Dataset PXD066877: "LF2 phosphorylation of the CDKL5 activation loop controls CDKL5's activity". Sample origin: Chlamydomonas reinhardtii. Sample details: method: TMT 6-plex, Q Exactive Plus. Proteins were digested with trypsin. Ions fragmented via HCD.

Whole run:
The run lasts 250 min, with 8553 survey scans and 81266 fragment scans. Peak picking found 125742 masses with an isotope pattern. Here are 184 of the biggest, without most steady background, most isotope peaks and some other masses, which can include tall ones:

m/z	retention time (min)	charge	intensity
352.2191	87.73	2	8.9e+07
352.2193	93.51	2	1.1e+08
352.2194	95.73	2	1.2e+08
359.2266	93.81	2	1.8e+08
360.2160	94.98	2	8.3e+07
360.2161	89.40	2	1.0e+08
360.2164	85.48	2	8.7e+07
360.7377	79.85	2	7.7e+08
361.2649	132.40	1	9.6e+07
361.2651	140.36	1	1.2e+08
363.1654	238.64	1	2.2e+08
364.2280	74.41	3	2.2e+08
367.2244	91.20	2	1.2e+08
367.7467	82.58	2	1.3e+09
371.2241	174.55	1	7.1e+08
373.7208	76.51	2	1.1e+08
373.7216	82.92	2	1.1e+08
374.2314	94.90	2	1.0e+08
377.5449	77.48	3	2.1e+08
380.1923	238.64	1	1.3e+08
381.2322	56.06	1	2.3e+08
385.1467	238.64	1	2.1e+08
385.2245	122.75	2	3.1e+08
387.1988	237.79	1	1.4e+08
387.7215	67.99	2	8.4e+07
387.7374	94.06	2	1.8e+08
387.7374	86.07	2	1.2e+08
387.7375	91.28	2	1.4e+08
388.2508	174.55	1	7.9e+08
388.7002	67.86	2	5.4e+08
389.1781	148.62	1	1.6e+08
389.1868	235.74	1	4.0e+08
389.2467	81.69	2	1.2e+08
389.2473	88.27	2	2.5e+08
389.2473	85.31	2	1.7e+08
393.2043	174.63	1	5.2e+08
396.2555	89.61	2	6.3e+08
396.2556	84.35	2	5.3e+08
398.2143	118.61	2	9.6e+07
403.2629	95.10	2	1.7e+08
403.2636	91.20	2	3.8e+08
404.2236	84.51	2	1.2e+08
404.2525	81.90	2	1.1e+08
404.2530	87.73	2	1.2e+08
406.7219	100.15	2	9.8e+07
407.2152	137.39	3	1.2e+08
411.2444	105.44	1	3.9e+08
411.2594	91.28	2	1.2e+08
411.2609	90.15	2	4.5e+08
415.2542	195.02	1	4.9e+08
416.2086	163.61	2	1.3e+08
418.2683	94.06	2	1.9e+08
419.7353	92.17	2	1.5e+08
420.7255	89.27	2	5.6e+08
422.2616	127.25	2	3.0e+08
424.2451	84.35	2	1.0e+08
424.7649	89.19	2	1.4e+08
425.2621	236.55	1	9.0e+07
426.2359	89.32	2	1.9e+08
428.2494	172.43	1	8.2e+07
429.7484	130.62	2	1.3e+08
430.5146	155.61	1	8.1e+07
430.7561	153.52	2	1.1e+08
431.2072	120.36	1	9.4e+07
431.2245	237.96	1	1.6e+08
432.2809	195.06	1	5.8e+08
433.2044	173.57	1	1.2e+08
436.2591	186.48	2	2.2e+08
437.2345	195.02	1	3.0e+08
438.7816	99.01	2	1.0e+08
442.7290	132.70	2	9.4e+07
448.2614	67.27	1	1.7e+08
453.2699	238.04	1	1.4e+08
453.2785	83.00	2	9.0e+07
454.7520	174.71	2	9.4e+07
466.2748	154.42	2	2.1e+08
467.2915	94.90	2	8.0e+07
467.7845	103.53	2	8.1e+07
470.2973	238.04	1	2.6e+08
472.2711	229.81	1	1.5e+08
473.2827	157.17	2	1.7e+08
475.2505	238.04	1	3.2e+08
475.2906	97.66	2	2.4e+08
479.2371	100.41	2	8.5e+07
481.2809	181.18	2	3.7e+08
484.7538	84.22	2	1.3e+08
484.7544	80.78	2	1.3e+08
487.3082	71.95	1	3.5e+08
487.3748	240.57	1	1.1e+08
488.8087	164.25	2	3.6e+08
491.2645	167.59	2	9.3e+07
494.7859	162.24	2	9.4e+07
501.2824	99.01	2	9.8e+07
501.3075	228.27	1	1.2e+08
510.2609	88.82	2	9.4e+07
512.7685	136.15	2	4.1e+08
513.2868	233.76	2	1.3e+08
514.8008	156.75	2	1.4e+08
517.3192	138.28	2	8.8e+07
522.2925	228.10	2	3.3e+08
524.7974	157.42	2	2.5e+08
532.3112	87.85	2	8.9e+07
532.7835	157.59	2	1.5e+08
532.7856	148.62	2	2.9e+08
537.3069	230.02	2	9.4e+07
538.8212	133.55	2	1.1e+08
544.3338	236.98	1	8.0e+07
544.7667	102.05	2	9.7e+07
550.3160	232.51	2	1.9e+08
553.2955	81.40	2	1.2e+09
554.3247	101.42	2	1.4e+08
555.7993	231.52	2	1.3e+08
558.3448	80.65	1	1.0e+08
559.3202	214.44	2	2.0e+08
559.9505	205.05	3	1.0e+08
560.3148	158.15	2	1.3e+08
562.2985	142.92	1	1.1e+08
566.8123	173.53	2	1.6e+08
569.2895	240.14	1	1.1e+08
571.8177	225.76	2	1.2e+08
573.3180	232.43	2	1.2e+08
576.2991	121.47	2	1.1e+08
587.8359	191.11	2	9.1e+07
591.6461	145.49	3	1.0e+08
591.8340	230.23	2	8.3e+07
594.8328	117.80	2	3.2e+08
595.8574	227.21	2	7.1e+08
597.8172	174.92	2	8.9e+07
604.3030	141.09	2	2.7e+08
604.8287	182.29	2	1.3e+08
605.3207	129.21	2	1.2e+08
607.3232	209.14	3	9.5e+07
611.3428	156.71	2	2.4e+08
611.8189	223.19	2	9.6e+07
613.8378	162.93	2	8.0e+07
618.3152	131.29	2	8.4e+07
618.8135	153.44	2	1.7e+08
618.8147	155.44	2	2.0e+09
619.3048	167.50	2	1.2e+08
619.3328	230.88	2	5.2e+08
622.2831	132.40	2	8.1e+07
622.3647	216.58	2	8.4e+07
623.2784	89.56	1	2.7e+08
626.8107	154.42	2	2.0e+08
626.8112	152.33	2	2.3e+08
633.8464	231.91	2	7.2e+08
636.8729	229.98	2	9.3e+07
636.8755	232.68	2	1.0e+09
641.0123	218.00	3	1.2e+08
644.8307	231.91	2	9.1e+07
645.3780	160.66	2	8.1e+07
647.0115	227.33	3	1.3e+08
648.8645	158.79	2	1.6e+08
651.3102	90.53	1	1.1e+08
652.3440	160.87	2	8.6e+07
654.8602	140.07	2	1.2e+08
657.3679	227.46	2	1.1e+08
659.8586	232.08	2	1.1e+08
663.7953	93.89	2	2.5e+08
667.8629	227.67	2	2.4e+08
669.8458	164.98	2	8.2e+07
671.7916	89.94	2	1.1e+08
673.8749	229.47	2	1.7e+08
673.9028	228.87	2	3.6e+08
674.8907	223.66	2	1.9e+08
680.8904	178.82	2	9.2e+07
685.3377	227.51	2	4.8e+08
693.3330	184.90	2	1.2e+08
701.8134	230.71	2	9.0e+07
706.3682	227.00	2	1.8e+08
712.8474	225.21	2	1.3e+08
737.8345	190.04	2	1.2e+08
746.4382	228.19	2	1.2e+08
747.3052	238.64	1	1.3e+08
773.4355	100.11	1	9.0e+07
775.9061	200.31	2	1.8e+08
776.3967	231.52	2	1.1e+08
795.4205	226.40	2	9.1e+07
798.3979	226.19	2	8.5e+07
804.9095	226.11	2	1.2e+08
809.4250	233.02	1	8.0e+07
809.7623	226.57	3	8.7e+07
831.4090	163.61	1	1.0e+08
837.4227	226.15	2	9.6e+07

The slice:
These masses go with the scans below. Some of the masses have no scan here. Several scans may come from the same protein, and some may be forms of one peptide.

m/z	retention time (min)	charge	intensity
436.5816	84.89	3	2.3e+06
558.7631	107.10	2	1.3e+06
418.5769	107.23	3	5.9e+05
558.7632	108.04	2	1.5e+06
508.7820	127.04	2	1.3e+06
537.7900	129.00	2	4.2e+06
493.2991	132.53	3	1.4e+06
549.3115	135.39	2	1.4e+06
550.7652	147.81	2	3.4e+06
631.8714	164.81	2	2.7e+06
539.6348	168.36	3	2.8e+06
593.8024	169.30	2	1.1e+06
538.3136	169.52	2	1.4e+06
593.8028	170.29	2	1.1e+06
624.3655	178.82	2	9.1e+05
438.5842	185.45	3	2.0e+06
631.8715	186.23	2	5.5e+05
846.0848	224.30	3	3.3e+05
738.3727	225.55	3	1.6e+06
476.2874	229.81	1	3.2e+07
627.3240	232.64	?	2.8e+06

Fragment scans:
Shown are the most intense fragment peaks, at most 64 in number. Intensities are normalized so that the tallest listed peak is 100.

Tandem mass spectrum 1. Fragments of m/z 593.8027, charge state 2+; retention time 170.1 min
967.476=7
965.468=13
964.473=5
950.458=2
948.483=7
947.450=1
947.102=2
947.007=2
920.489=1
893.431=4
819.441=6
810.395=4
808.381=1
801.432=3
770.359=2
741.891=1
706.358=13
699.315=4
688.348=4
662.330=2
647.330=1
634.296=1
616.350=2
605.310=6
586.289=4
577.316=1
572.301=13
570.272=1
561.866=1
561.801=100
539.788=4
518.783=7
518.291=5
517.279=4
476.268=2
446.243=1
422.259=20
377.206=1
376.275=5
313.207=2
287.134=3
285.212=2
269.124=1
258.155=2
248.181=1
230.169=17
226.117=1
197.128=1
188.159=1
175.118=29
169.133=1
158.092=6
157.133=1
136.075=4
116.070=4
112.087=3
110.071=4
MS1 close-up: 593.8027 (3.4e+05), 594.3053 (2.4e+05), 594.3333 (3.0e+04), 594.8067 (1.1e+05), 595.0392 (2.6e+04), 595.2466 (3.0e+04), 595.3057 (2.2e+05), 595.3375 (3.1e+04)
Sequence: [+229.1629]-M[+15.9949]YETLER
P(correct): 99%
Protein: Uncharacterized protein (CHLRE_12g555950v5, A0A2K3D5V4)
Fragment assignments: y1 +R 175.118 | y4 +TLE 518.291 | y5 +E 647.330 | y6 +Y 810.395 | b1 +[+229.1629]-M[+15.9949] 377.206 | b4 +YET 770.359 | y1-NH3 158.092 | y2-NH3 287.134 | b2-CH4SO 476.268 | b3-CH4SO 605.310 | b4-CH4SO 706.358 | b5-CH4SO 819.441 | b6-CH4SO 948.483 | precursor-CH4SO^2 561.801 | R-NH3 immonium 112.087 | Y immonium 136.075 | whole tag 230.169

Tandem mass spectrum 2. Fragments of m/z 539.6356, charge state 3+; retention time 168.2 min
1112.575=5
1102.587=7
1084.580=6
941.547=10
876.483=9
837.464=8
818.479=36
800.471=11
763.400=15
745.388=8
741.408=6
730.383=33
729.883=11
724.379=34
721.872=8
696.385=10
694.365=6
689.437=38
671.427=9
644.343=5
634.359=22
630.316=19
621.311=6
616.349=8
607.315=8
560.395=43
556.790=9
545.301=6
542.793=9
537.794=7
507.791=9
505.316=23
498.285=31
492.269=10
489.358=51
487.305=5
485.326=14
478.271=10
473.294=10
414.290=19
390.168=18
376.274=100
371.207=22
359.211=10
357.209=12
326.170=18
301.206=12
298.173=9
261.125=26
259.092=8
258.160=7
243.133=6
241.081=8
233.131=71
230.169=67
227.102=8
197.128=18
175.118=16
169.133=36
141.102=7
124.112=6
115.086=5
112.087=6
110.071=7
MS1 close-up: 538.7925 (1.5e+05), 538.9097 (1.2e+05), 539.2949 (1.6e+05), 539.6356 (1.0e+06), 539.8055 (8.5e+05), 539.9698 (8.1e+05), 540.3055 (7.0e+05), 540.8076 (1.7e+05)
Sequence: [+229.1629]-ERPELEEEK[+229.1629]
P(correct): 99%
Protein: Uncharacterized protein (CHLRE_12g555950v5, A0A2K3D5V4)
Fragment assignments: y1 +K[+229.1629] 376.274 | y2 +E 505.316 | y3 +E 634.359 | y4 +E 763.400 | y5 +L 876.483 | y7 +PE 1102.587 | b1 +[+229.1629]-E 359.211 | b2^2 +R 258.160 | b4 +PE 741.408 | b4^2 371.207 | b6^2 +LE 492.269 | b7 +E 1112.575 | b7^2 556.790 | b8^2 +E 621.311 | y2-H2O 487.305 | y3-H2O 616.349 | y4-H2O 745.388 | y7-H2O^2 542.793 | b2-NH3 498.285 | b3-NH3^2 298.173 | b4-NH3 724.379 | b5-NH3 837.464 | a7 1084.580 | R-NH3 immonium 112.087 | whole tag 230.169

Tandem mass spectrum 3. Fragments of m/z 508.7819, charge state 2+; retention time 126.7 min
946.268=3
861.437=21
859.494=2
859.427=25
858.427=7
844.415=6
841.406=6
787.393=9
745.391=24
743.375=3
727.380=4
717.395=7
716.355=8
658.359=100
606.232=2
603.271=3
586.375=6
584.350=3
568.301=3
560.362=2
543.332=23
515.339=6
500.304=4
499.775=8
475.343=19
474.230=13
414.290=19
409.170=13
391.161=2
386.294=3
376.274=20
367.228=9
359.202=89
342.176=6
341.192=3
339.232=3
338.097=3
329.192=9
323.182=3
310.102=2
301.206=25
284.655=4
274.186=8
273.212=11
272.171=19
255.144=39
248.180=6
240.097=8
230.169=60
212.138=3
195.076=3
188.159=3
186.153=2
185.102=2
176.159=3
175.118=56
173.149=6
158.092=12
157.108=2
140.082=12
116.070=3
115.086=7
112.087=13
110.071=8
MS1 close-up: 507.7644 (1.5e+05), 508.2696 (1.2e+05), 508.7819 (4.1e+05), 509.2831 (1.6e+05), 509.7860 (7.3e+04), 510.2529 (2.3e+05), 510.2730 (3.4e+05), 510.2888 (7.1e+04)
Sequence: [+229.1629]-AIEDSPR
P(correct): 99%
Protein: Uncharacterized protein (CHLRE_12g555950v5, A0A2K3D5V4)
Fragment assignments: y1 +R 175.118 | y2 +P 272.171 | y3 +S 359.202 | y4 +D 474.230 | y5 +E 603.271 | y6 +I 716.355 | b1 +[+229.1629]-A 301.206 | b2 +I 414.290 | b3 +E 543.332 | b4 +D 658.359 | b5 +S 745.391 | y1-H2O 157.108 | y1-NH3 158.092 | y2-NH3 255.144 | y3-H2O 341.192 | y3-NH3 342.176 | b5-H2O 727.380 | a1 273.212 | a2 386.294 | a3 515.339 | a5 717.395 | precursor-H2O^2 499.775 | R-NH3 immonium 112.087 | whole tag 230.169

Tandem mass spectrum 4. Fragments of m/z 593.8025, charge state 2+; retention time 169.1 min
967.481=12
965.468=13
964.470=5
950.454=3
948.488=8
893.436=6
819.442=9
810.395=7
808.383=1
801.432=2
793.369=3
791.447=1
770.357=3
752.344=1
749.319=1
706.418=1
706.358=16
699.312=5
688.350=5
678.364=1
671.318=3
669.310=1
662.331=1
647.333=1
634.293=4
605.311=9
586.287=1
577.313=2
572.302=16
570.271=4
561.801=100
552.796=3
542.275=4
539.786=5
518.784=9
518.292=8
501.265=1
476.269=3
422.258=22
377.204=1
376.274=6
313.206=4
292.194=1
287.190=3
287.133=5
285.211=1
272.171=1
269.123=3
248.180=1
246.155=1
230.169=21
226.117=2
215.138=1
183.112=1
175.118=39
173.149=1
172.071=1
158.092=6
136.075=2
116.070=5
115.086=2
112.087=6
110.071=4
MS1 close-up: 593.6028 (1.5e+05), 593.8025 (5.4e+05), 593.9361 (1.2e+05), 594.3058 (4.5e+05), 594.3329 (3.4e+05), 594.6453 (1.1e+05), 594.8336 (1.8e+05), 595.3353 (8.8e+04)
The same precursor as scan 1. Shared peaks include scan 1's b1, b4, y1, y4, y5 and y6.
Sequence: [+229.1629]-M[+15.9949]YETLER
P(correct): 99%
Protein: Uncharacterized protein (CHLRE_12g555950v5, A0A2K3D5V4)
Fragment assignments: y1 +R 175.118 | y4 +TLE 518.292 | y5 +E 647.333 | y6 +Y 810.395 | b1 +[+229.1629]-M[+15.9949] 377.204 | b3 +YE 669.310 | b4 +T 770.357 | y1-NH3 158.092 | y2-NH3 287.133 | y4-NH3 501.265 | y6-NH3 793.369 | b2-CH4SO 476.269 | b3-CH4SO 605.311 | b4-CH4SO 706.358 | b4-H2O 752.344 | b5-CH4SO 819.442 | b6-CH4SO 948.488 | precursor-CH4SO^2 561.801 | R-NH3 immonium 112.087 | Y immonium 136.075 | whole tag 230.169

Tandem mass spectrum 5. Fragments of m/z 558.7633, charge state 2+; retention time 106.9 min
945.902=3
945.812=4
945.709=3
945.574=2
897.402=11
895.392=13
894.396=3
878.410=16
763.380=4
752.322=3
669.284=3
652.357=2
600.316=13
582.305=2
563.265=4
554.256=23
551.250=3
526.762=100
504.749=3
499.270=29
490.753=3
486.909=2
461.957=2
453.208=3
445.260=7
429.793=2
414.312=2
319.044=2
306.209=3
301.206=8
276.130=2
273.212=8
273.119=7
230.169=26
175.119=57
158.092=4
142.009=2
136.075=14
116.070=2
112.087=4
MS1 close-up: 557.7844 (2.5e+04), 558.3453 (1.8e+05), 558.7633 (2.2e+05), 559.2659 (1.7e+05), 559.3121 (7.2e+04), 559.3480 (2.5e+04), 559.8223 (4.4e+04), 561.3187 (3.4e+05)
Sequence: [+229.1629]-AM[+15.9949]DTYDR
P(correct): 98%
Protein: Uncharacterized protein (CHLRE_12g555950v5, A0A2K3D5V4)
Fragment assignments: y1 +R 175.119 | y3 +YD 453.208 | y4 +T 554.256 | y5 +D 669.284 | b1 +[+229.1629]-A 301.206 | b3 +M[+15.9949]D 563.265 | y1-NH3 158.092 | y2-NH3 273.119 | y6-CH4SO 752.322 | b3-CH4SO 499.270 | b4-CH4SO 600.316 | b5-CH4SO 763.380 | b6-CH4SO 878.410 | a1 273.212 | precursor-CH4SO^2 526.762 | R-NH3 immonium 112.087 | Y immonium 136.075 | whole tag 230.169

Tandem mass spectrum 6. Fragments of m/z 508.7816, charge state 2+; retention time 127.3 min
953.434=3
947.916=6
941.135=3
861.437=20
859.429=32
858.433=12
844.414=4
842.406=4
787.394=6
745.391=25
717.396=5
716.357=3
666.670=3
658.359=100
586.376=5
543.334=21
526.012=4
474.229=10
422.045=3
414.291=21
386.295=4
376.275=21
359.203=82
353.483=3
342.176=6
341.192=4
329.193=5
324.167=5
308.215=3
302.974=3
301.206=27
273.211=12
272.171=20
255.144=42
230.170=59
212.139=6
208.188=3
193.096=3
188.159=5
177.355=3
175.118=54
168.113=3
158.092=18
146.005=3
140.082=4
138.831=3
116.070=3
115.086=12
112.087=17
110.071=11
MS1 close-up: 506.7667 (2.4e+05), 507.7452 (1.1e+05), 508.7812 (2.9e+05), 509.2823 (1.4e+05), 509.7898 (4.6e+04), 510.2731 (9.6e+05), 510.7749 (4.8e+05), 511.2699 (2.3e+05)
Same precursor as scan 3. Shared peaks include scan 3's b3, b4, b5, y1, y2, y3, y4 and y6.
Sequence: [+229.1629]-AIEDSPR
P(correct): 99%
Protein: Uncharacterized protein (CHLRE_12g555950v5, A0A2K3D5V4)
Fragment assignments: y1 +R 175.118 | y2 +P 272.171 | y3 +S 359.203 | y4 +D 474.229 | y6 +IE 716.357 | b1 +[+229.1629]-A 301.206 | b2 +I 414.291 | b3 +E 543.334 | b4 +D 658.359 | b5 +S 745.391 | y1-NH3 158.092 | y2-NH3 255.144 | y3-H2O 341.192 | y3-NH3 342.176 | a1 273.211 | a2 386.295 | a5 717.396 | R-NH3 immonium 112.087 | whole tag 230.170

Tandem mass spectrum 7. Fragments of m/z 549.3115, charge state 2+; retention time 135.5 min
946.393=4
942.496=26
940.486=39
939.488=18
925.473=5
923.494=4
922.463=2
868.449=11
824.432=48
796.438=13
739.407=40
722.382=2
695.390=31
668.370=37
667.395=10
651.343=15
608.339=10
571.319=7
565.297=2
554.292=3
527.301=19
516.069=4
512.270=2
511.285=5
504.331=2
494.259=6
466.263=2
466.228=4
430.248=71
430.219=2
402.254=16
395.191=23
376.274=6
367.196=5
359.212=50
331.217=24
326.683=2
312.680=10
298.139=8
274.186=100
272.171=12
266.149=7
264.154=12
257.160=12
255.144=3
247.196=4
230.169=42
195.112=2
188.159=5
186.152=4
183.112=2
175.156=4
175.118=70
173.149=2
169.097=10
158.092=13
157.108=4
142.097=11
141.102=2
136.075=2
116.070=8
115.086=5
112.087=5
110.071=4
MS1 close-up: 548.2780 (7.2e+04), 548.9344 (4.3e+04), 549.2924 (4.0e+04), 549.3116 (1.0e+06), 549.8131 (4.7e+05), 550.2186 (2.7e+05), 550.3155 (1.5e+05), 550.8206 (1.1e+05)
Sequence: [+229.1629]-EAPPAEVR
P(correct): 99%
Protein: Uncharacterized protein (CHLRE_12g555950v5, A0A2K3D5V4)
Fragment assignments: y1 +R 175.118 | y2 +V 274.186 | y5 +PAE 571.319 | y6 +P 668.370 | y7 +A 739.407 | b1 +[+229.1629]-E 359.212 | b2 +A 430.248 | b3 +P 527.301 | b5 +PA 695.390 | b6 +E 824.432 | b7 +V 923.494 | y1-H2O 157.108 | y1-NH3 158.092 | y2-NH3 257.160 | y5-NH3 554.292 | y6-NH3 651.343 | y7-NH3 722.382 | a1 331.217 | a2 402.254 | a5 667.395 | a6 796.438 | internal AP-CO 141.102 | internal AP 169.097 | internal PP 195.112 | internal APP 266.149 | internal PAE 298.139 | internal PPAE 395.191 | internal PPAEV 494.259 | R-NH3 immonium 112.087 | whole tag 230.169

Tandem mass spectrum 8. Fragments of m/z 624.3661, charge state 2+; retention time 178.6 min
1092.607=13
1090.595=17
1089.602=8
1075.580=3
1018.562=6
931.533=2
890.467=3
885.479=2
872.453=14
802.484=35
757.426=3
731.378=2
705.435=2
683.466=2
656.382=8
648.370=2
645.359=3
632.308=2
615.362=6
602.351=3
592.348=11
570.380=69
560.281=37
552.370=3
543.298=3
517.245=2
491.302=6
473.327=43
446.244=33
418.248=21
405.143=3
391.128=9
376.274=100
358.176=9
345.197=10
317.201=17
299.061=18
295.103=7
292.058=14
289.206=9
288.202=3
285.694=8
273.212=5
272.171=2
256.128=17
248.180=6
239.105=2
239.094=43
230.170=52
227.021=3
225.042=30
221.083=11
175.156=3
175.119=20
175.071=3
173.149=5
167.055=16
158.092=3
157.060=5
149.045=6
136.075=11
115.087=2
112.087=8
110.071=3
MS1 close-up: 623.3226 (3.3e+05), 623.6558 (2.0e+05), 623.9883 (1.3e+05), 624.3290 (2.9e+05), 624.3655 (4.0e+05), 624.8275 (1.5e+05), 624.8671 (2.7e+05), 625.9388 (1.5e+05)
Sequence: [+229.1629]-SEPLTDK[+229.1629]
P(correct): 99%
Protein: Uncharacterized protein (CHLRE_12g555950v5, A0A2K3D5V4)
Fragment assignments: y1 +K[+229.1629] 376.274 | y2 +D 491.302 | y3 +T 592.348 | y4 +L 705.435 | y5 +P 802.484 | y6 +E 931.533 | b1 +[+229.1629]-S 317.201 | b2 +E 446.244 | b3 +P 543.298 | b4 +L 656.382 | b5 +T 757.426 | b6 +D 872.453 | a1 289.206 | a2 418.248 | precursor-H2O^2 615.362 | whole tag 230.170

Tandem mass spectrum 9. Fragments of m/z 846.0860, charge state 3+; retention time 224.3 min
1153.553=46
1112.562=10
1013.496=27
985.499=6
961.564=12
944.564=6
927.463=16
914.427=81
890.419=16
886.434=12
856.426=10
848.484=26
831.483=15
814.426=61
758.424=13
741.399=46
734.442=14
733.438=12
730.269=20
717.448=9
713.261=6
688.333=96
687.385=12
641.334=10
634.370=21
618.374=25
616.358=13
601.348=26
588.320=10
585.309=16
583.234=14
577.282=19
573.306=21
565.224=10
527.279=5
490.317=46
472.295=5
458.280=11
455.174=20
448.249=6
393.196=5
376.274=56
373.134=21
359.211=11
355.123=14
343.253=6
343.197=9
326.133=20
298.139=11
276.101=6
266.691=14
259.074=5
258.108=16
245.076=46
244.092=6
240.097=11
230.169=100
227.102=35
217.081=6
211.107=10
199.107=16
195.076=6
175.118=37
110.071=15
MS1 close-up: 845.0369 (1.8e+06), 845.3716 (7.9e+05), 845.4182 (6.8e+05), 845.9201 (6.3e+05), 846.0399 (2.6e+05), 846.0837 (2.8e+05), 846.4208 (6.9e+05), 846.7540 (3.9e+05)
Sequence: [+229.1629]-EVDDPEVVDGVPEADGVHTATR
P(correct): 99%
Protein: Uncharacterized protein (CHLRE_12g555950v5, A0A2K3D5V4)
Fragment assignments: y1 +R 175.118 | y4 +TAT 448.249 | y5 +H 585.309 | y7 +GV 741.399 | y8 +D 856.426 | y9 +A 927.463 | y11 +PE 1153.553 | y11^2 577.282 | b1 +[+229.1629]-E 359.211 | b2 +V 458.280 | b3 +D 573.306 | b4 +D 688.333 | b6 +PE 914.427 | b7 +V 1013.496 | b8 +V 1112.562 | a6 886.434 | a7 985.499 | internal ADG 244.092 | internal PEA 298.139 | internal EADG 373.134 | H immonium 110.071 | whole tag 230.169

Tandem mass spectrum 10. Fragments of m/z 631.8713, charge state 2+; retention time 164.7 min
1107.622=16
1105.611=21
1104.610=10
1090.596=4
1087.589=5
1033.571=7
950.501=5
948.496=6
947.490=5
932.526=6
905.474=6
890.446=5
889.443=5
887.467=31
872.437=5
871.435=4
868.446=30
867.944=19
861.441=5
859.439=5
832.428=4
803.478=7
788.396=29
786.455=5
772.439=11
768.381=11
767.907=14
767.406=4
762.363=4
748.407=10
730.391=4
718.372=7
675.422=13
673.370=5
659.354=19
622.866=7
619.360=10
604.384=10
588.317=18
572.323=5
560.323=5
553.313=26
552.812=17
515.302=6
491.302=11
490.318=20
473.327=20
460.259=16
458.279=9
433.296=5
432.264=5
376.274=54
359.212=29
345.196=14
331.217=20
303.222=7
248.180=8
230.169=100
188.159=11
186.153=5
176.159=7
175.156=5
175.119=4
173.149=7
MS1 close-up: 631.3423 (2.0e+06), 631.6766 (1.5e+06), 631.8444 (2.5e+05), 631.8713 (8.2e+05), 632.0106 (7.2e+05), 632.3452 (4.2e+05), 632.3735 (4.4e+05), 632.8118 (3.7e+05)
Sequence: [+229.1629]-TEQAIDK[+229.1629]
P(correct): 99%
Protein: Uncharacterized protein (CHLRE_12g555950v5, A0A2K3D5V4)
Fragment assignments: y1 +K[+229.1629] 376.274 | y2 +D 491.302 | y3 +I 604.384 | y4 +A 675.422 | y5 +Q 803.478 | y6 +E 932.526 | b1 +[+229.1629]-T 331.217 | b2 +E 460.259 | b3 +Q 588.317 | b4 +A 659.354 | b5 +I 772.439 | b6 +D 887.467 | y5-NH3 786.455 | a1 303.222 | a2 432.264 | a3 560.323 | precursor-H2O^2 622.866 | whole tag 230.169
Probably mixed in: [+229.1629]-EVGGTDTVREEGGK[+229.1629] (3+), giving y2 433.296 | b2 458.279 | y3 490.318 | b3 515.302 | b4 572.323 | y4 619.360 | b5 673.370 | y5 748.407 | b6 788.396 | b7 889.443

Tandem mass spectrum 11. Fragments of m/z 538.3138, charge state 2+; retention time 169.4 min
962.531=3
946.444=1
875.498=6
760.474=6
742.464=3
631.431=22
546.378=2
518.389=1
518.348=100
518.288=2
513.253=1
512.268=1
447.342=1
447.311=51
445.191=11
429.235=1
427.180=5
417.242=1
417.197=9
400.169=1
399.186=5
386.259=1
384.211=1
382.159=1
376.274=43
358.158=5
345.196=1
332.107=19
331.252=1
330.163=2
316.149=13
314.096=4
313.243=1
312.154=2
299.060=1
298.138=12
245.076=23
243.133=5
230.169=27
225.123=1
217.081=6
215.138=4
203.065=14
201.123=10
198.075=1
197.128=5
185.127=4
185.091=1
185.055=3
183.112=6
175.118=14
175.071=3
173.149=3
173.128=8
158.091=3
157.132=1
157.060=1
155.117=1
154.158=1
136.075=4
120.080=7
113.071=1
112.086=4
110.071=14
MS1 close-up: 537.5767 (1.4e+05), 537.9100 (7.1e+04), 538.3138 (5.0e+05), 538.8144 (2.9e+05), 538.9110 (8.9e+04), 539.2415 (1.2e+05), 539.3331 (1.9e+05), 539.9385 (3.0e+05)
Sequence: LSDEIAAK[+229.1629]
P(correct): 99%
Protein: Uncharacterized protein (CHLRE_12g555950v5, A0A2K3D5V4)
Fragment assignments: y1 +K[+229.1629] 376.274 | y2 +A 447.311 | y3 +A 518.348 | y4 +I 631.431 | y5 +E 760.474 | y6 +D 875.498 | y7 +S 962.531 | b2 +LS 201.123 | b3 +D 316.149 | b4 +E 445.191 | y5-H2O 742.464 | b2-H2O 183.112 | b3-H2O 298.138 | b4-H2O 427.180 | a2 173.128 | a4 417.197 | internal IA-CO 157.132 | internal SD-CO 175.071 | internal SD-H2O 185.055 | internal IA 185.127 | internal SD 203.065 | internal EI-CO 215.138 | internal DE-CO 217.081 | internal EI-H2O 225.123 | internal EI 243.133 | internal DE 245.076 | internal SDE-H2O 314.096 | internal SDE 332.107 | internal DEI 358.158 | whole tag 230.169

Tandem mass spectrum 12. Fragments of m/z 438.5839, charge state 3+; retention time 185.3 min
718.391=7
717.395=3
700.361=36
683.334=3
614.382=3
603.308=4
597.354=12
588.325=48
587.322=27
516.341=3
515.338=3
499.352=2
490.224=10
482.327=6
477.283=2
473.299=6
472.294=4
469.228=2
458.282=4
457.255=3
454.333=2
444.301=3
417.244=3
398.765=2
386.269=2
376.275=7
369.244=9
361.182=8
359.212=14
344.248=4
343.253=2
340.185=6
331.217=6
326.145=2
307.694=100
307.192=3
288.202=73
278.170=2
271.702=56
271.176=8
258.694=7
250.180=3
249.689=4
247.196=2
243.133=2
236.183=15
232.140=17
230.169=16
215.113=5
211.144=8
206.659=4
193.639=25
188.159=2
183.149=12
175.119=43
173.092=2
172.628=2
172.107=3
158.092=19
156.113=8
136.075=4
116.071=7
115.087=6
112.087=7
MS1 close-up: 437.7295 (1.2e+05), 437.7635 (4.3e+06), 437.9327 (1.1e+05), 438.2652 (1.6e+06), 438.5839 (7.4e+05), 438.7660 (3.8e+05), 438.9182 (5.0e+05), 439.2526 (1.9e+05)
Sequence: [+229.1629]-RLDPLEEGR
P(correct): 99%
Protein: Uncharacterized protein (CHLRE_12g555950v5, A0A2K3D5V4)
Fragment assignments: y1 +R 175.119 | y2 +G 232.140 | y3 +E 361.182 | y4 +E 490.224 | y5 +L 603.308 | y6 +P 700.361 | b1 +[+229.1629]-R 386.269 | b1^2 193.639 | b2 +L 499.352 | b2^2 250.180 | b3 +D 614.382 | b3^2 307.694 | b6^2 +PLE 477.283 | y1-NH3 158.092 | y2-NH3 215.113 | y6-NH3 683.334 | b2-NH3 482.327 | b3-NH3 597.354 | internal PL-CO 183.149 | internal PL 211.144 | internal LE 243.133 | internal PLE 340.185 | internal PLEE 469.228 | R-NH3 immonium 112.087 | whole tag 230.169

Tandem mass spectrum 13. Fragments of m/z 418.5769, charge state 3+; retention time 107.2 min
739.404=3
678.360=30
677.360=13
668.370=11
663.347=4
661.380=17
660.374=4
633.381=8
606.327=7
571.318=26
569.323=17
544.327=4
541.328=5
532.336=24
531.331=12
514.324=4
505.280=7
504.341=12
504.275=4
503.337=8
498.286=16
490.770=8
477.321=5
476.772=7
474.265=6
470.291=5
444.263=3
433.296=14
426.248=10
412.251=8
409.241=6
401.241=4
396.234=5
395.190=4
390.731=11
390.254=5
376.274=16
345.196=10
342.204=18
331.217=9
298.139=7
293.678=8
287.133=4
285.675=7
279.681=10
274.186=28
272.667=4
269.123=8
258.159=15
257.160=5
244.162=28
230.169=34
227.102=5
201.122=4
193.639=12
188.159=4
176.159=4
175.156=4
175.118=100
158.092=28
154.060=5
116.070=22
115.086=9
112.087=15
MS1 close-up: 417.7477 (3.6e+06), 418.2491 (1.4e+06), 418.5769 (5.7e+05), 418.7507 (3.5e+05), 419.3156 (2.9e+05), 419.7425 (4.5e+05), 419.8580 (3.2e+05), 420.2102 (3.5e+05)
Relative to scan 7, the neutral mass is about 156.10 Da heavier. The peaks in common include scan 7's y1, y2, y5, y6 and y7.
Sequence: [+229.1629]-REAPPAEVR
P(correct): 99%
Protein: Uncharacterized protein (CHLRE_12g555950v5, A0A2K3D5V4)
Fragment assignments: y1 +R 175.118 | y2 +V 274.186 | y4 +AE 474.265 | y5 +P 571.318 | y6 +P 668.370 | y7 +A 739.404 | b1^2 +[+229.1629]-R 193.639 | b2^2 +E 258.159 | b3^2 +A 293.678 | b4^2 +P 342.204 | b5^2 +P 390.731 | b6^2 +A 426.248 | b7^2 +E 490.770 | y1-NH3 158.092 | y2-NH3 257.160 | b2-NH3 498.286 | b3-NH3 569.323 | internal EAP 298.139 | internal EAPP 395.190 | R-NH3 immonium 112.087 | whole tag 230.169

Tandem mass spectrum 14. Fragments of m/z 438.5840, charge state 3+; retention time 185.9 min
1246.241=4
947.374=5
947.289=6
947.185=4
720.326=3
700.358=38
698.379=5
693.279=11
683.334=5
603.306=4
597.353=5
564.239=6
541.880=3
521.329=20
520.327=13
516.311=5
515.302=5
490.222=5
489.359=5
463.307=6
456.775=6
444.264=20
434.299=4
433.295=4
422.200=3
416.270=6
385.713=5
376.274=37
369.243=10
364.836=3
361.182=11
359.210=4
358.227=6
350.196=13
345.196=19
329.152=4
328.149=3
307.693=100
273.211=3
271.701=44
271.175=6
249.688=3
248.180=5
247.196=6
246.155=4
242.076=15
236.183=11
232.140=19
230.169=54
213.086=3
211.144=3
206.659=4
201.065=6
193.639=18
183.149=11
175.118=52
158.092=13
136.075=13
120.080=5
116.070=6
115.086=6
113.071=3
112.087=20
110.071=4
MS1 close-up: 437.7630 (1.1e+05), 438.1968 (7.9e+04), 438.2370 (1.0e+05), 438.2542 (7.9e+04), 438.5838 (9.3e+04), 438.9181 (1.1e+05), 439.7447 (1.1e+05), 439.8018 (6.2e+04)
Same precursor as scan 12. The peaks in common include that scan's b1^2, b3^2, y1, y2, y3, y4, y5 and y6.
Sequence: [+229.1629]-RLDPLEEGR
P(correct): 99%
Protein: Uncharacterized protein (CHLRE_12g555950v5, A0A2K3D5V4)
Fragment assignments: y1 +R 175.118 | y2 +G 232.140 | y3 +E 361.182 | y4 +E 490.222 | y5 +L 603.306 | y6 +P 700.358 | b1^2 +[+229.1629]-R 193.639 | b3^2 +LD 307.693 | y1-NH3 158.092 | y6-NH3 683.334 | b3-NH3 597.353 | R-NH3 immonium 112.087 | whole tag 230.169

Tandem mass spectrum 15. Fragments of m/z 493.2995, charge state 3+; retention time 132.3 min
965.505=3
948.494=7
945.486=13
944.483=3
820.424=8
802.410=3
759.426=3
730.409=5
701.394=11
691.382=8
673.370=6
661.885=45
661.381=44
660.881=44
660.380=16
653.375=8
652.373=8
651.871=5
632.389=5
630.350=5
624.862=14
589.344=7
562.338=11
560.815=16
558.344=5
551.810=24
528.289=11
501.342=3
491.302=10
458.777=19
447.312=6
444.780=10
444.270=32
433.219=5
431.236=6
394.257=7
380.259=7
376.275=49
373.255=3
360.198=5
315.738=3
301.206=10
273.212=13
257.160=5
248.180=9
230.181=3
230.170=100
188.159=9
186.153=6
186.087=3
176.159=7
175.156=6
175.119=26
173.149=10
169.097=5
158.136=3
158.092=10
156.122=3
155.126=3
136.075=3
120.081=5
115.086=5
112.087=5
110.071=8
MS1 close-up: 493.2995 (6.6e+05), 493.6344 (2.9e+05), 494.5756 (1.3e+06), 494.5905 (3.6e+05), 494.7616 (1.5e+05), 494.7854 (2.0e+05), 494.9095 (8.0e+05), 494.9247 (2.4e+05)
Sequence: [+229.1629]-AK[+229.1629]EEADK[+229.1629]
P(correct): 95%
Protein: Uncharacterized protein (CHLRE_12g555950v5, A0A2K3D5V4)
Fragment assignments: y1 +K[+229.1629] 376.275 | y2 +D 491.302 | y3 +A 562.338 | y4 +E 691.382 | y5 +E 820.424 | y6^2 +K[+229.1629] 589.344 | b1 +[+229.1629]-A 301.206 | b3^2 +K[+229.1629]E 394.257 | b4^2 +E 458.777 | b6^2 +AD 551.810 | y4-H2O 673.370 | y5-H2O 802.410 | a1 273.212 | whole tag 230.170

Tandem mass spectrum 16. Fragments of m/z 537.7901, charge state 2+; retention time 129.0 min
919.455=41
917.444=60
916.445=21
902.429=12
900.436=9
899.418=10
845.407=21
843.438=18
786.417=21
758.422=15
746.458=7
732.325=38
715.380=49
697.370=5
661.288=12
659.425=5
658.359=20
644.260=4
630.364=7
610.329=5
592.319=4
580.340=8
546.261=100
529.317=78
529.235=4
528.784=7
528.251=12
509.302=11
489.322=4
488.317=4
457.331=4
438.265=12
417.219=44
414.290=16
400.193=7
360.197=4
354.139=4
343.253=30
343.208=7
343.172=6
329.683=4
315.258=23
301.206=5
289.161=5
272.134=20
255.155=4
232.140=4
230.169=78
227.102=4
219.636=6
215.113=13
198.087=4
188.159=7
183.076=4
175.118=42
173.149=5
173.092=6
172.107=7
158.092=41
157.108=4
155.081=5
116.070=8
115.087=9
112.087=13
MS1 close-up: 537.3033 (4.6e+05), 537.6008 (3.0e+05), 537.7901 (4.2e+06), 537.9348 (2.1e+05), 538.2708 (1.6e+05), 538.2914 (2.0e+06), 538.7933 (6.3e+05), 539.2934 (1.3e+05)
Sequence: [+229.1629]-LADEGAGGR
P(correct): 99%
Protein: Uncharacterized protein (CHLRE_12g555950v5, A0A2K3D5V4)
Fragment assignments: y1 +R 175.118 | y2 +G 232.140 | y3 +G 289.161 | y4 +A 360.197 | y5 +G 417.219 | y6 +E 546.261 | y7 +D 661.288 | y8 +A 732.325 | b1 +[+229.1629]-L 343.253 | b2 +A 414.290 | b3 +D 529.317 | b4 +E 658.359 | b5 +G 715.380 | b6 +A 786.417 | b7 +G 843.438 | y1-H2O 157.108 | y1-NH3 158.092 | y2-NH3 215.113 | y3-NH3 272.134 | y4-NH3 343.172 | y5-NH3 400.193 | y6-H2O 528.251 | y6-NH3 529.235 | y7-NH3 644.260 | b5-H2O 697.370 | a1 315.258 | a4 630.364 | a6 758.422 | precursor-H2O^2 528.784 | R-NH3 immonium 112.087 | whole tag 230.169

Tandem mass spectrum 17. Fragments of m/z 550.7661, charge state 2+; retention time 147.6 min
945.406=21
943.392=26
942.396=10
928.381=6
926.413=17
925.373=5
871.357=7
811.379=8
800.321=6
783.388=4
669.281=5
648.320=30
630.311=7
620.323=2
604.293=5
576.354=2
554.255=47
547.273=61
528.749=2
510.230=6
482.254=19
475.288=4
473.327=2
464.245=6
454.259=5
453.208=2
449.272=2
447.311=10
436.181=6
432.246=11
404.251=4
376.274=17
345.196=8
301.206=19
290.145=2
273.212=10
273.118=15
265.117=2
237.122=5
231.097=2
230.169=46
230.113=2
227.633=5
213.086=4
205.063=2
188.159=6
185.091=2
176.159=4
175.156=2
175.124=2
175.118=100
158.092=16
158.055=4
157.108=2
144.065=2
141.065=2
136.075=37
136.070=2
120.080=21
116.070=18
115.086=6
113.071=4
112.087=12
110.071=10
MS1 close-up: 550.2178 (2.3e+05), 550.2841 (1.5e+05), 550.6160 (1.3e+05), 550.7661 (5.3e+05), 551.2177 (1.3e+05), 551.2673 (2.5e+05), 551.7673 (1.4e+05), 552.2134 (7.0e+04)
Compared with scan 5, the neutral mass is about 15.99 Da lighter. Shared peaks include scan 5's b1, y1, y3, y4 and y5. Shifted by that mass: that scan's b3 to 547.273.
Sequence: [+229.1629]-AMDTYDR
P(correct): 99%
Protein: Uncharacterized protein (CHLRE_12g555950v5, A0A2K3D5V4)
Fragment assignments: y1 +R 175.118 | y2 +D 290.145 | y3 +Y 453.208 | y4 +T 554.255 | y5 +D 669.281 | y6 +M 800.321 | b1 +[+229.1629]-A 301.206 | b2 +M 432.246 | b3 +D 547.273 | b4 +T 648.320 | b5 +Y 811.379 | b6 +D 926.413 | y1-H2O 157.108 | y1-NH3 158.092 | y2-NH3 273.118 | y3-NH3 436.181 | b4-H2O 630.311 | a1 273.212 | a2 404.251 | a4 620.323 | a5 783.388 | internal TY-CO 237.122 | internal TY 265.117 | R-NH3 immonium 112.087 | Y immonium 136.075 | whole tag 230.169

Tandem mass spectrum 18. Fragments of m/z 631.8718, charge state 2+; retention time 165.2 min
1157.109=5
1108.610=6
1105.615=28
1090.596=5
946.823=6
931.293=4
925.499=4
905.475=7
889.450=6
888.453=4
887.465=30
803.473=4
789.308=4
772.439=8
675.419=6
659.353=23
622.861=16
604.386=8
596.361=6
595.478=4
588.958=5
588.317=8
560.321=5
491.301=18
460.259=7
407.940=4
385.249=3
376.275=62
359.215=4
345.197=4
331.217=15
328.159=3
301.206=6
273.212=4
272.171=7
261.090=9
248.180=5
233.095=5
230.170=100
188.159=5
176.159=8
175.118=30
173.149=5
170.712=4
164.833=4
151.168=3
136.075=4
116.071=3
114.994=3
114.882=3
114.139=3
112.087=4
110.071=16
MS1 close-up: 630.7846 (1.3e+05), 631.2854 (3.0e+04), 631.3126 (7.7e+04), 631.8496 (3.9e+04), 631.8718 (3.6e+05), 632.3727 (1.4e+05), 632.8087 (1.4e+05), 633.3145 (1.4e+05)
The same precursor as scan 10. The peaks in common include scan 10's b4, b5, b6, y1, y2, y3, y4 and y5.
Sequence: [+229.1629]-TEQAIDK[+229.1629]
P(correct): 99%
Protein: Uncharacterized protein (CHLRE_12g555950v5, A0A2K3D5V4)
Fragment assignments: y1 +K[+229.1629] 376.275 | y2 +D 491.301 | y3 +I 604.386 | y4 +A 675.419 | y5 +Q 803.473 | b1 +[+229.1629]-T 331.217 | b2 +E 460.259 | b3 +Q 588.317 | b4 +A 659.353 | b5 +I 772.439 | b6 +D 887.465 | a3 560.321 | precursor-H2O^2 622.861 | whole tag 230.170

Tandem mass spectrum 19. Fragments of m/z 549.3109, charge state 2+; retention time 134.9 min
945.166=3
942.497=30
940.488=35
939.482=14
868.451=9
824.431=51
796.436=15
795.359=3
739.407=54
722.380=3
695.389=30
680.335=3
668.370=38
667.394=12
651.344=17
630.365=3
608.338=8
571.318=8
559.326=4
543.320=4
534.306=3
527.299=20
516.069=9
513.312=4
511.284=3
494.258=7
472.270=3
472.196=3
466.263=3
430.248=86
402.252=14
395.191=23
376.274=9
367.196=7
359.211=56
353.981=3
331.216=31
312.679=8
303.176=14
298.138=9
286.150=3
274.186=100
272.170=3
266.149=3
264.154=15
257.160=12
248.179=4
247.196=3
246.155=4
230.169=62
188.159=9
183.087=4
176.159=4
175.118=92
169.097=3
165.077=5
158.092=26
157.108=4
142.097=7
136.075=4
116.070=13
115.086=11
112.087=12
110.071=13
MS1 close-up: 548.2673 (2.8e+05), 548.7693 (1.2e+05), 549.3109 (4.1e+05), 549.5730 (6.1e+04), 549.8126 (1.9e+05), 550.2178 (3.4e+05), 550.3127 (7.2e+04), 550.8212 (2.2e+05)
The same precursor as scan 7. The peaks in common include scan 7's b3, b5, b6, y1, y2, y5, y6 and y7.
Sequence: [+229.1629]-EAPPAEVR
P(correct): 99%
Protein: Uncharacterized protein (CHLRE_12g555950v5, A0A2K3D5V4)
Fragment assignments: y1 +R 175.118 | y2 +V 274.186 | y5 +PAE 571.318 | y6 +P 668.370 | y7 +A 739.407 | b1 +[+229.1629]-E 359.211 | b2 +A 430.248 | b3 +P 527.299 | b5 +PA 695.389 | b6 +E 824.431 | y1-H2O 157.108 | y1-NH3 158.092 | y2-NH3 257.160 | y6-NH3 651.344 | y7-NH3 722.380 | a1 331.216 | a2 402.252 | a5 667.394 | a6 796.436 | internal AP 169.097 | internal APP 266.149 | internal PAE 298.138 | internal PPAE 395.191 | internal PPAEV 494.258 | R-NH3 immonium 112.087 | whole tag 230.169

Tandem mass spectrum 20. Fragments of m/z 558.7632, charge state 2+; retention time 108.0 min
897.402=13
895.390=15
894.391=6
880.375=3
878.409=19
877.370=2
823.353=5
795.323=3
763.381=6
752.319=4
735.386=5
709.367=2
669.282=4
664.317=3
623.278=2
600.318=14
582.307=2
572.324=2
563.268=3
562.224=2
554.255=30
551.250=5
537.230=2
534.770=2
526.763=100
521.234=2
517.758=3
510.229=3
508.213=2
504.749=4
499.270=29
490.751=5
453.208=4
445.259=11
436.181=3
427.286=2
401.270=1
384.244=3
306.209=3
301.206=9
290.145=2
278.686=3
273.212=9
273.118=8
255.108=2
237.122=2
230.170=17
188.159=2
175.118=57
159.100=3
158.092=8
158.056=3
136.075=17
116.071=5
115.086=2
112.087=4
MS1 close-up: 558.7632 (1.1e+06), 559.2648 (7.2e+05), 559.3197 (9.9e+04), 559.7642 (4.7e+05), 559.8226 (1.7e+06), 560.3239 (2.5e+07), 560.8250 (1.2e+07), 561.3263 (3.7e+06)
Same precursor as scan 5. The peaks in common include that scan's b1, b3, y1, y3, y4 and y5.
Sequence: [+229.1629]-AM[+15.9949]DTYDR
P(correct): 99%
Protein: Uncharacterized protein (CHLRE_12g555950v5, A0A2K3D5V4)
Fragment assignments: y1 +R 175.118 | y2 +D 290.145 | y3 +Y 453.208 | y4 +T 554.255 | y5 +D 669.282 | b1 +[+229.1629]-A 301.206 | b3 +M[+15.9949]D 563.268 | b4 +T 664.317 | y1-NH3 158.092 | y2-NH3 273.118 | y3-NH3 436.181 | y4-NH3 537.230 | y6-CH4SO 752.319 | b2-CH4SO 384.244 | b3-CH4SO 499.270 | b4-CH4SO 600.318 | b5-CH4SO 763.381 | b6-CH4SO 878.409 | a1 273.212 | precursor-CH4SO^2 526.763 | R-NH3 immonium 112.087 | Y immonium 136.075 | whole tag 230.170

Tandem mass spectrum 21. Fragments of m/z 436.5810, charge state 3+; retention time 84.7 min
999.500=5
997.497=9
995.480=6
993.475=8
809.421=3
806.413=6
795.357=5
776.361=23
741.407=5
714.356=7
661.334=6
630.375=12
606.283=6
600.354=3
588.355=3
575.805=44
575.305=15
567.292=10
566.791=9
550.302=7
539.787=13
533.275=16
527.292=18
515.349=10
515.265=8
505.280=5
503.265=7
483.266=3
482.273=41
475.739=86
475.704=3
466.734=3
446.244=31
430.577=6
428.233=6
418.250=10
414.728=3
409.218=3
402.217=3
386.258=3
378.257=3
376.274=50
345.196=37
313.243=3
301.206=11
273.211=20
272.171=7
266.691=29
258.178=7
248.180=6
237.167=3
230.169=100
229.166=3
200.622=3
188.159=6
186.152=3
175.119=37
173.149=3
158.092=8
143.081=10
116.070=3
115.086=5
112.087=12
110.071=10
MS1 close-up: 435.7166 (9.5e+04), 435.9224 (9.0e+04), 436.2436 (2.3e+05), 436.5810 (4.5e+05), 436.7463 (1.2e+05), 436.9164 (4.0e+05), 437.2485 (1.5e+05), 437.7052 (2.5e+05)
Sequence: [+229.1629]-DTSQDRK[+229.1629]
P(correct): 90%
Protein: Uncharacterized protein (CHLRE_12g555950v5, A0A2K3D5V4)
Fragment assignments: y1 +K[+229.1629] 376.274 | y2^2 +R 266.691 | y6^2 482.273 | b1 +[+229.1629]-D 345.196 | b2 +T 446.244 | b3 +S 533.275 | b4 +Q 661.334 | b5 +D 776.361 | b6^2 +R 466.734 | y2-NH3 515.349 | y2-NH3^2 258.178 | y3-NH3 630.375 | b2-H2O 428.233 | b3-H2O 515.265 | a2 418.250 | a3 505.280 | precursor-H2O^3 430.577 | R-NH3 immonium 112.087 | whole tag 230.169

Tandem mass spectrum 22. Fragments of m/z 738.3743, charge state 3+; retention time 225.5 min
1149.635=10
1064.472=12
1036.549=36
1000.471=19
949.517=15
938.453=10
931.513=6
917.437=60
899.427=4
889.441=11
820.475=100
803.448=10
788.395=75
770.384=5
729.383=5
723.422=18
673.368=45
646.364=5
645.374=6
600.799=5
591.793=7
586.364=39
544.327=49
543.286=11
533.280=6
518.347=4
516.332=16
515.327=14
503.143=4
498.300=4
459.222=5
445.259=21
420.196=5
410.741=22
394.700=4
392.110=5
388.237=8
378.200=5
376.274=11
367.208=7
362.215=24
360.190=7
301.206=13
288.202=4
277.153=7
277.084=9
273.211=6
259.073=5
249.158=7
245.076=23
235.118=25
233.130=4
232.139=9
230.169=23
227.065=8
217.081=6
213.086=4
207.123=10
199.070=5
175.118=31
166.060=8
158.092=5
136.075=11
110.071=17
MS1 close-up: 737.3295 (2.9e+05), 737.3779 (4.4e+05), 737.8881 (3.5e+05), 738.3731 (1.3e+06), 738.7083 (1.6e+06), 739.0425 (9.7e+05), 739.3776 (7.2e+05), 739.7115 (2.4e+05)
Sequence: [+229.1629]-ASGVEDEM[+15.9949]LSEPHANLLR
P(correct): 99%
Protein: Uncharacterized protein (CHLRE_12g555950v5, A0A2K3D5V4)
Fragment assignments: y1 +R 175.118 | y2 +L 288.202 | y4 +NL 515.327 | y5 +A 586.364 | y6 +H 723.422 | y6^2 362.215 | y7 +P 820.475 | y7^2 410.741 | y8 +E 949.517 | y9 +S 1036.549 | y10 +L 1149.635 | b1 +[+229.1629]-A 301.206 | b2 +S 388.237 | b3 +G 445.259 | b4 +V 544.327 | b5 +E 673.368 | b6 +D 788.395 | b7 +E 917.437 | b8 +M[+15.9949] 1064.472 | y1-NH3 158.092 | y4-NH3 498.300 | y7-NH3 803.448 | y8-H2O 931.513 | b6-H2O 770.384 | b7-H2O 899.427 | b8-CH4SO 1000.471 | a1 273.211 | a4 516.332 | a5 645.374 | a7 889.441 | internal SE-H2O 199.070 | internal PH-CO 207.123 | internal SE 217.081 | internal ED-H2O 227.065 | internal PH 235.118 | internal ED 245.076 | internal EM[+15.9949]-H2O 259.073 | internal EM[+15.9949] 277.084 | internal DEM[+15.9949] 392.110 | internal PHAN 420.196 | internal PHANL 533.280 | internal PHANLL 646.364 | H immonium 110.071 | whole tag 230.169

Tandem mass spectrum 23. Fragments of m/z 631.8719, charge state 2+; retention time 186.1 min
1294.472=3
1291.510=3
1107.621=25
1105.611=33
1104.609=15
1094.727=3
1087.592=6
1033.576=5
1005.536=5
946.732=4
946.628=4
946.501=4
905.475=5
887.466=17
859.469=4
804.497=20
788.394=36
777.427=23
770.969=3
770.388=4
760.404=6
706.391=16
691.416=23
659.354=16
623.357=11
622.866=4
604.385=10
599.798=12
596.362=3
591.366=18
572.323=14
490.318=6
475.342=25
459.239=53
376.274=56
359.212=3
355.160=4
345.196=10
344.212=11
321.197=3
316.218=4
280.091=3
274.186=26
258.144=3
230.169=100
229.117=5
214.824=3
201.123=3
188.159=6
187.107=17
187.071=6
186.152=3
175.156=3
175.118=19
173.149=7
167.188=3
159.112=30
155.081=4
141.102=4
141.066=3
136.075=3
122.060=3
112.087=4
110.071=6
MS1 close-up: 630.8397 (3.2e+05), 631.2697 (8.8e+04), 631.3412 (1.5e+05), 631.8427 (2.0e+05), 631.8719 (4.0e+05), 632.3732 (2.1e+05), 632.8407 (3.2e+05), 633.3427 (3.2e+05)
Sequence: [+229.1629]-NDISEVK[+229.1629]
P(correct): 99%
Protein: Uncharacterized protein (CHLRE_12g555950v5, A0A2K3D5V4)
Fragment assignments: y1 +K[+229.1629] 376.274 | y2 +V 475.342 | y3 +E 604.385 | y4 +S 691.416 | y5 +I 804.497 | b1 +[+229.1629]-N 344.212 | b2 +D 459.239 | b3 +I 572.323 | b4 +S 659.354 | b5 +E 788.394 | b6 +V 887.466 | b5-H2O 770.388 | a1 316.218 | a5 760.404 | a6 859.469 | precursor-H2O^2 622.866 | precursor-NH3^2 623.357 | whole tag 230.169

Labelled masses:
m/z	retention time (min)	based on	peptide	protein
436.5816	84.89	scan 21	[+229.1629]-DTSQDRK[+229.1629]	Uncharacterized protein (A0A2K3D5V4)
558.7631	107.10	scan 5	[+229.1629]-AM[+15.9949]DTYDR	Uncharacterized protein (A0A2K3D5V4)
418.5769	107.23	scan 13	[+229.1629]-REAPPAEVR	Uncharacterized protein (A0A2K3D5V4)
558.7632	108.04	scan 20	[+229.1629]-AM[+15.9949]DTYDR	Uncharacterized protein (A0A2K3D5V4)
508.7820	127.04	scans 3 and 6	[+229.1629]-AIEDSPR	Uncharacterized protein (A0A2K3D5V4)
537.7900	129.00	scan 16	[+229.1629]-LADEGAGGR	Uncharacterized protein (A0A2K3D5V4)
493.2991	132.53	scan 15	[+229.1629]-AK[+229.1629]EEADK[+229.1629]	Uncharacterized protein (A0A2K3D5V4)
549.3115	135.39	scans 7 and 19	[+229.1629]-EAPPAEVR	Uncharacterized protein (A0A2K3D5V4)
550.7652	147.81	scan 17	[+229.1629]-AMDTYDR	Uncharacterized protein (A0A2K3D5V4)
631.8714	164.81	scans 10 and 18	[+229.1629]-TEQAIDK[+229.1629]	Uncharacterized protein (A0A2K3D5V4)
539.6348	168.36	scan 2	[+229.1629]-ERPELEEEK[+229.1629]	Uncharacterized protein (A0A2K3D5V4)
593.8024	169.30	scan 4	[+229.1629]-M[+15.9949]YETLER	Uncharacterized protein (A0A2K3D5V4)
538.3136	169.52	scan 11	LSDEIAAK[+229.1629]	Uncharacterized protein (A0A2K3D5V4)
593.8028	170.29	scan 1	[+229.1629]-M[+15.9949]YETLER	Uncharacterized protein (A0A2K3D5V4)
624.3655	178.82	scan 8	[+229.1629]-SEPLTDK[+229.1629]	Uncharacterized protein (A0A2K3D5V4)
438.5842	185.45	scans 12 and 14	[+229.1629]-RLDPLEEGR	Uncharacterized protein (A0A2K3D5V4)
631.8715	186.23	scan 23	[+229.1629]-NDISEVK[+229.1629]	Uncharacterized protein (A0A2K3D5V4)
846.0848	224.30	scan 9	[+229.1629]-EVDDPEVVDGVPEADGVHTATR	Uncharacterized protein (A0A2K3D5V4)
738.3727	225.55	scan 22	[+229.1629]-ASGVEDEM[+15.9949]LSEPHANLLR	Uncharacterized protein (A0A2K3D5V4)
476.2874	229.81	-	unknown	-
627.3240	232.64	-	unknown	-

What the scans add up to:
- Scans 1, 2, 3, 4, 5, 6, 7, 8, 9, 10, 11, 12, 13, 14, 15, 16, 17, 18, 19, 20, 21, 22 and 23: 16 peptides of Uncharacterized protein (CHLRE_12g555950v5, A0A2K3D5V4). These scans cover residues 471-492, 674-682, 883-900, 997-1005, 1280-1286, 2308-2314, 2884-2892, 3281-3287, 3319-3325, 3426-3432, 3750-3758, 3806-3813, 3820-3826, 3869-3875 and 4185-4191 of its 4757 residues.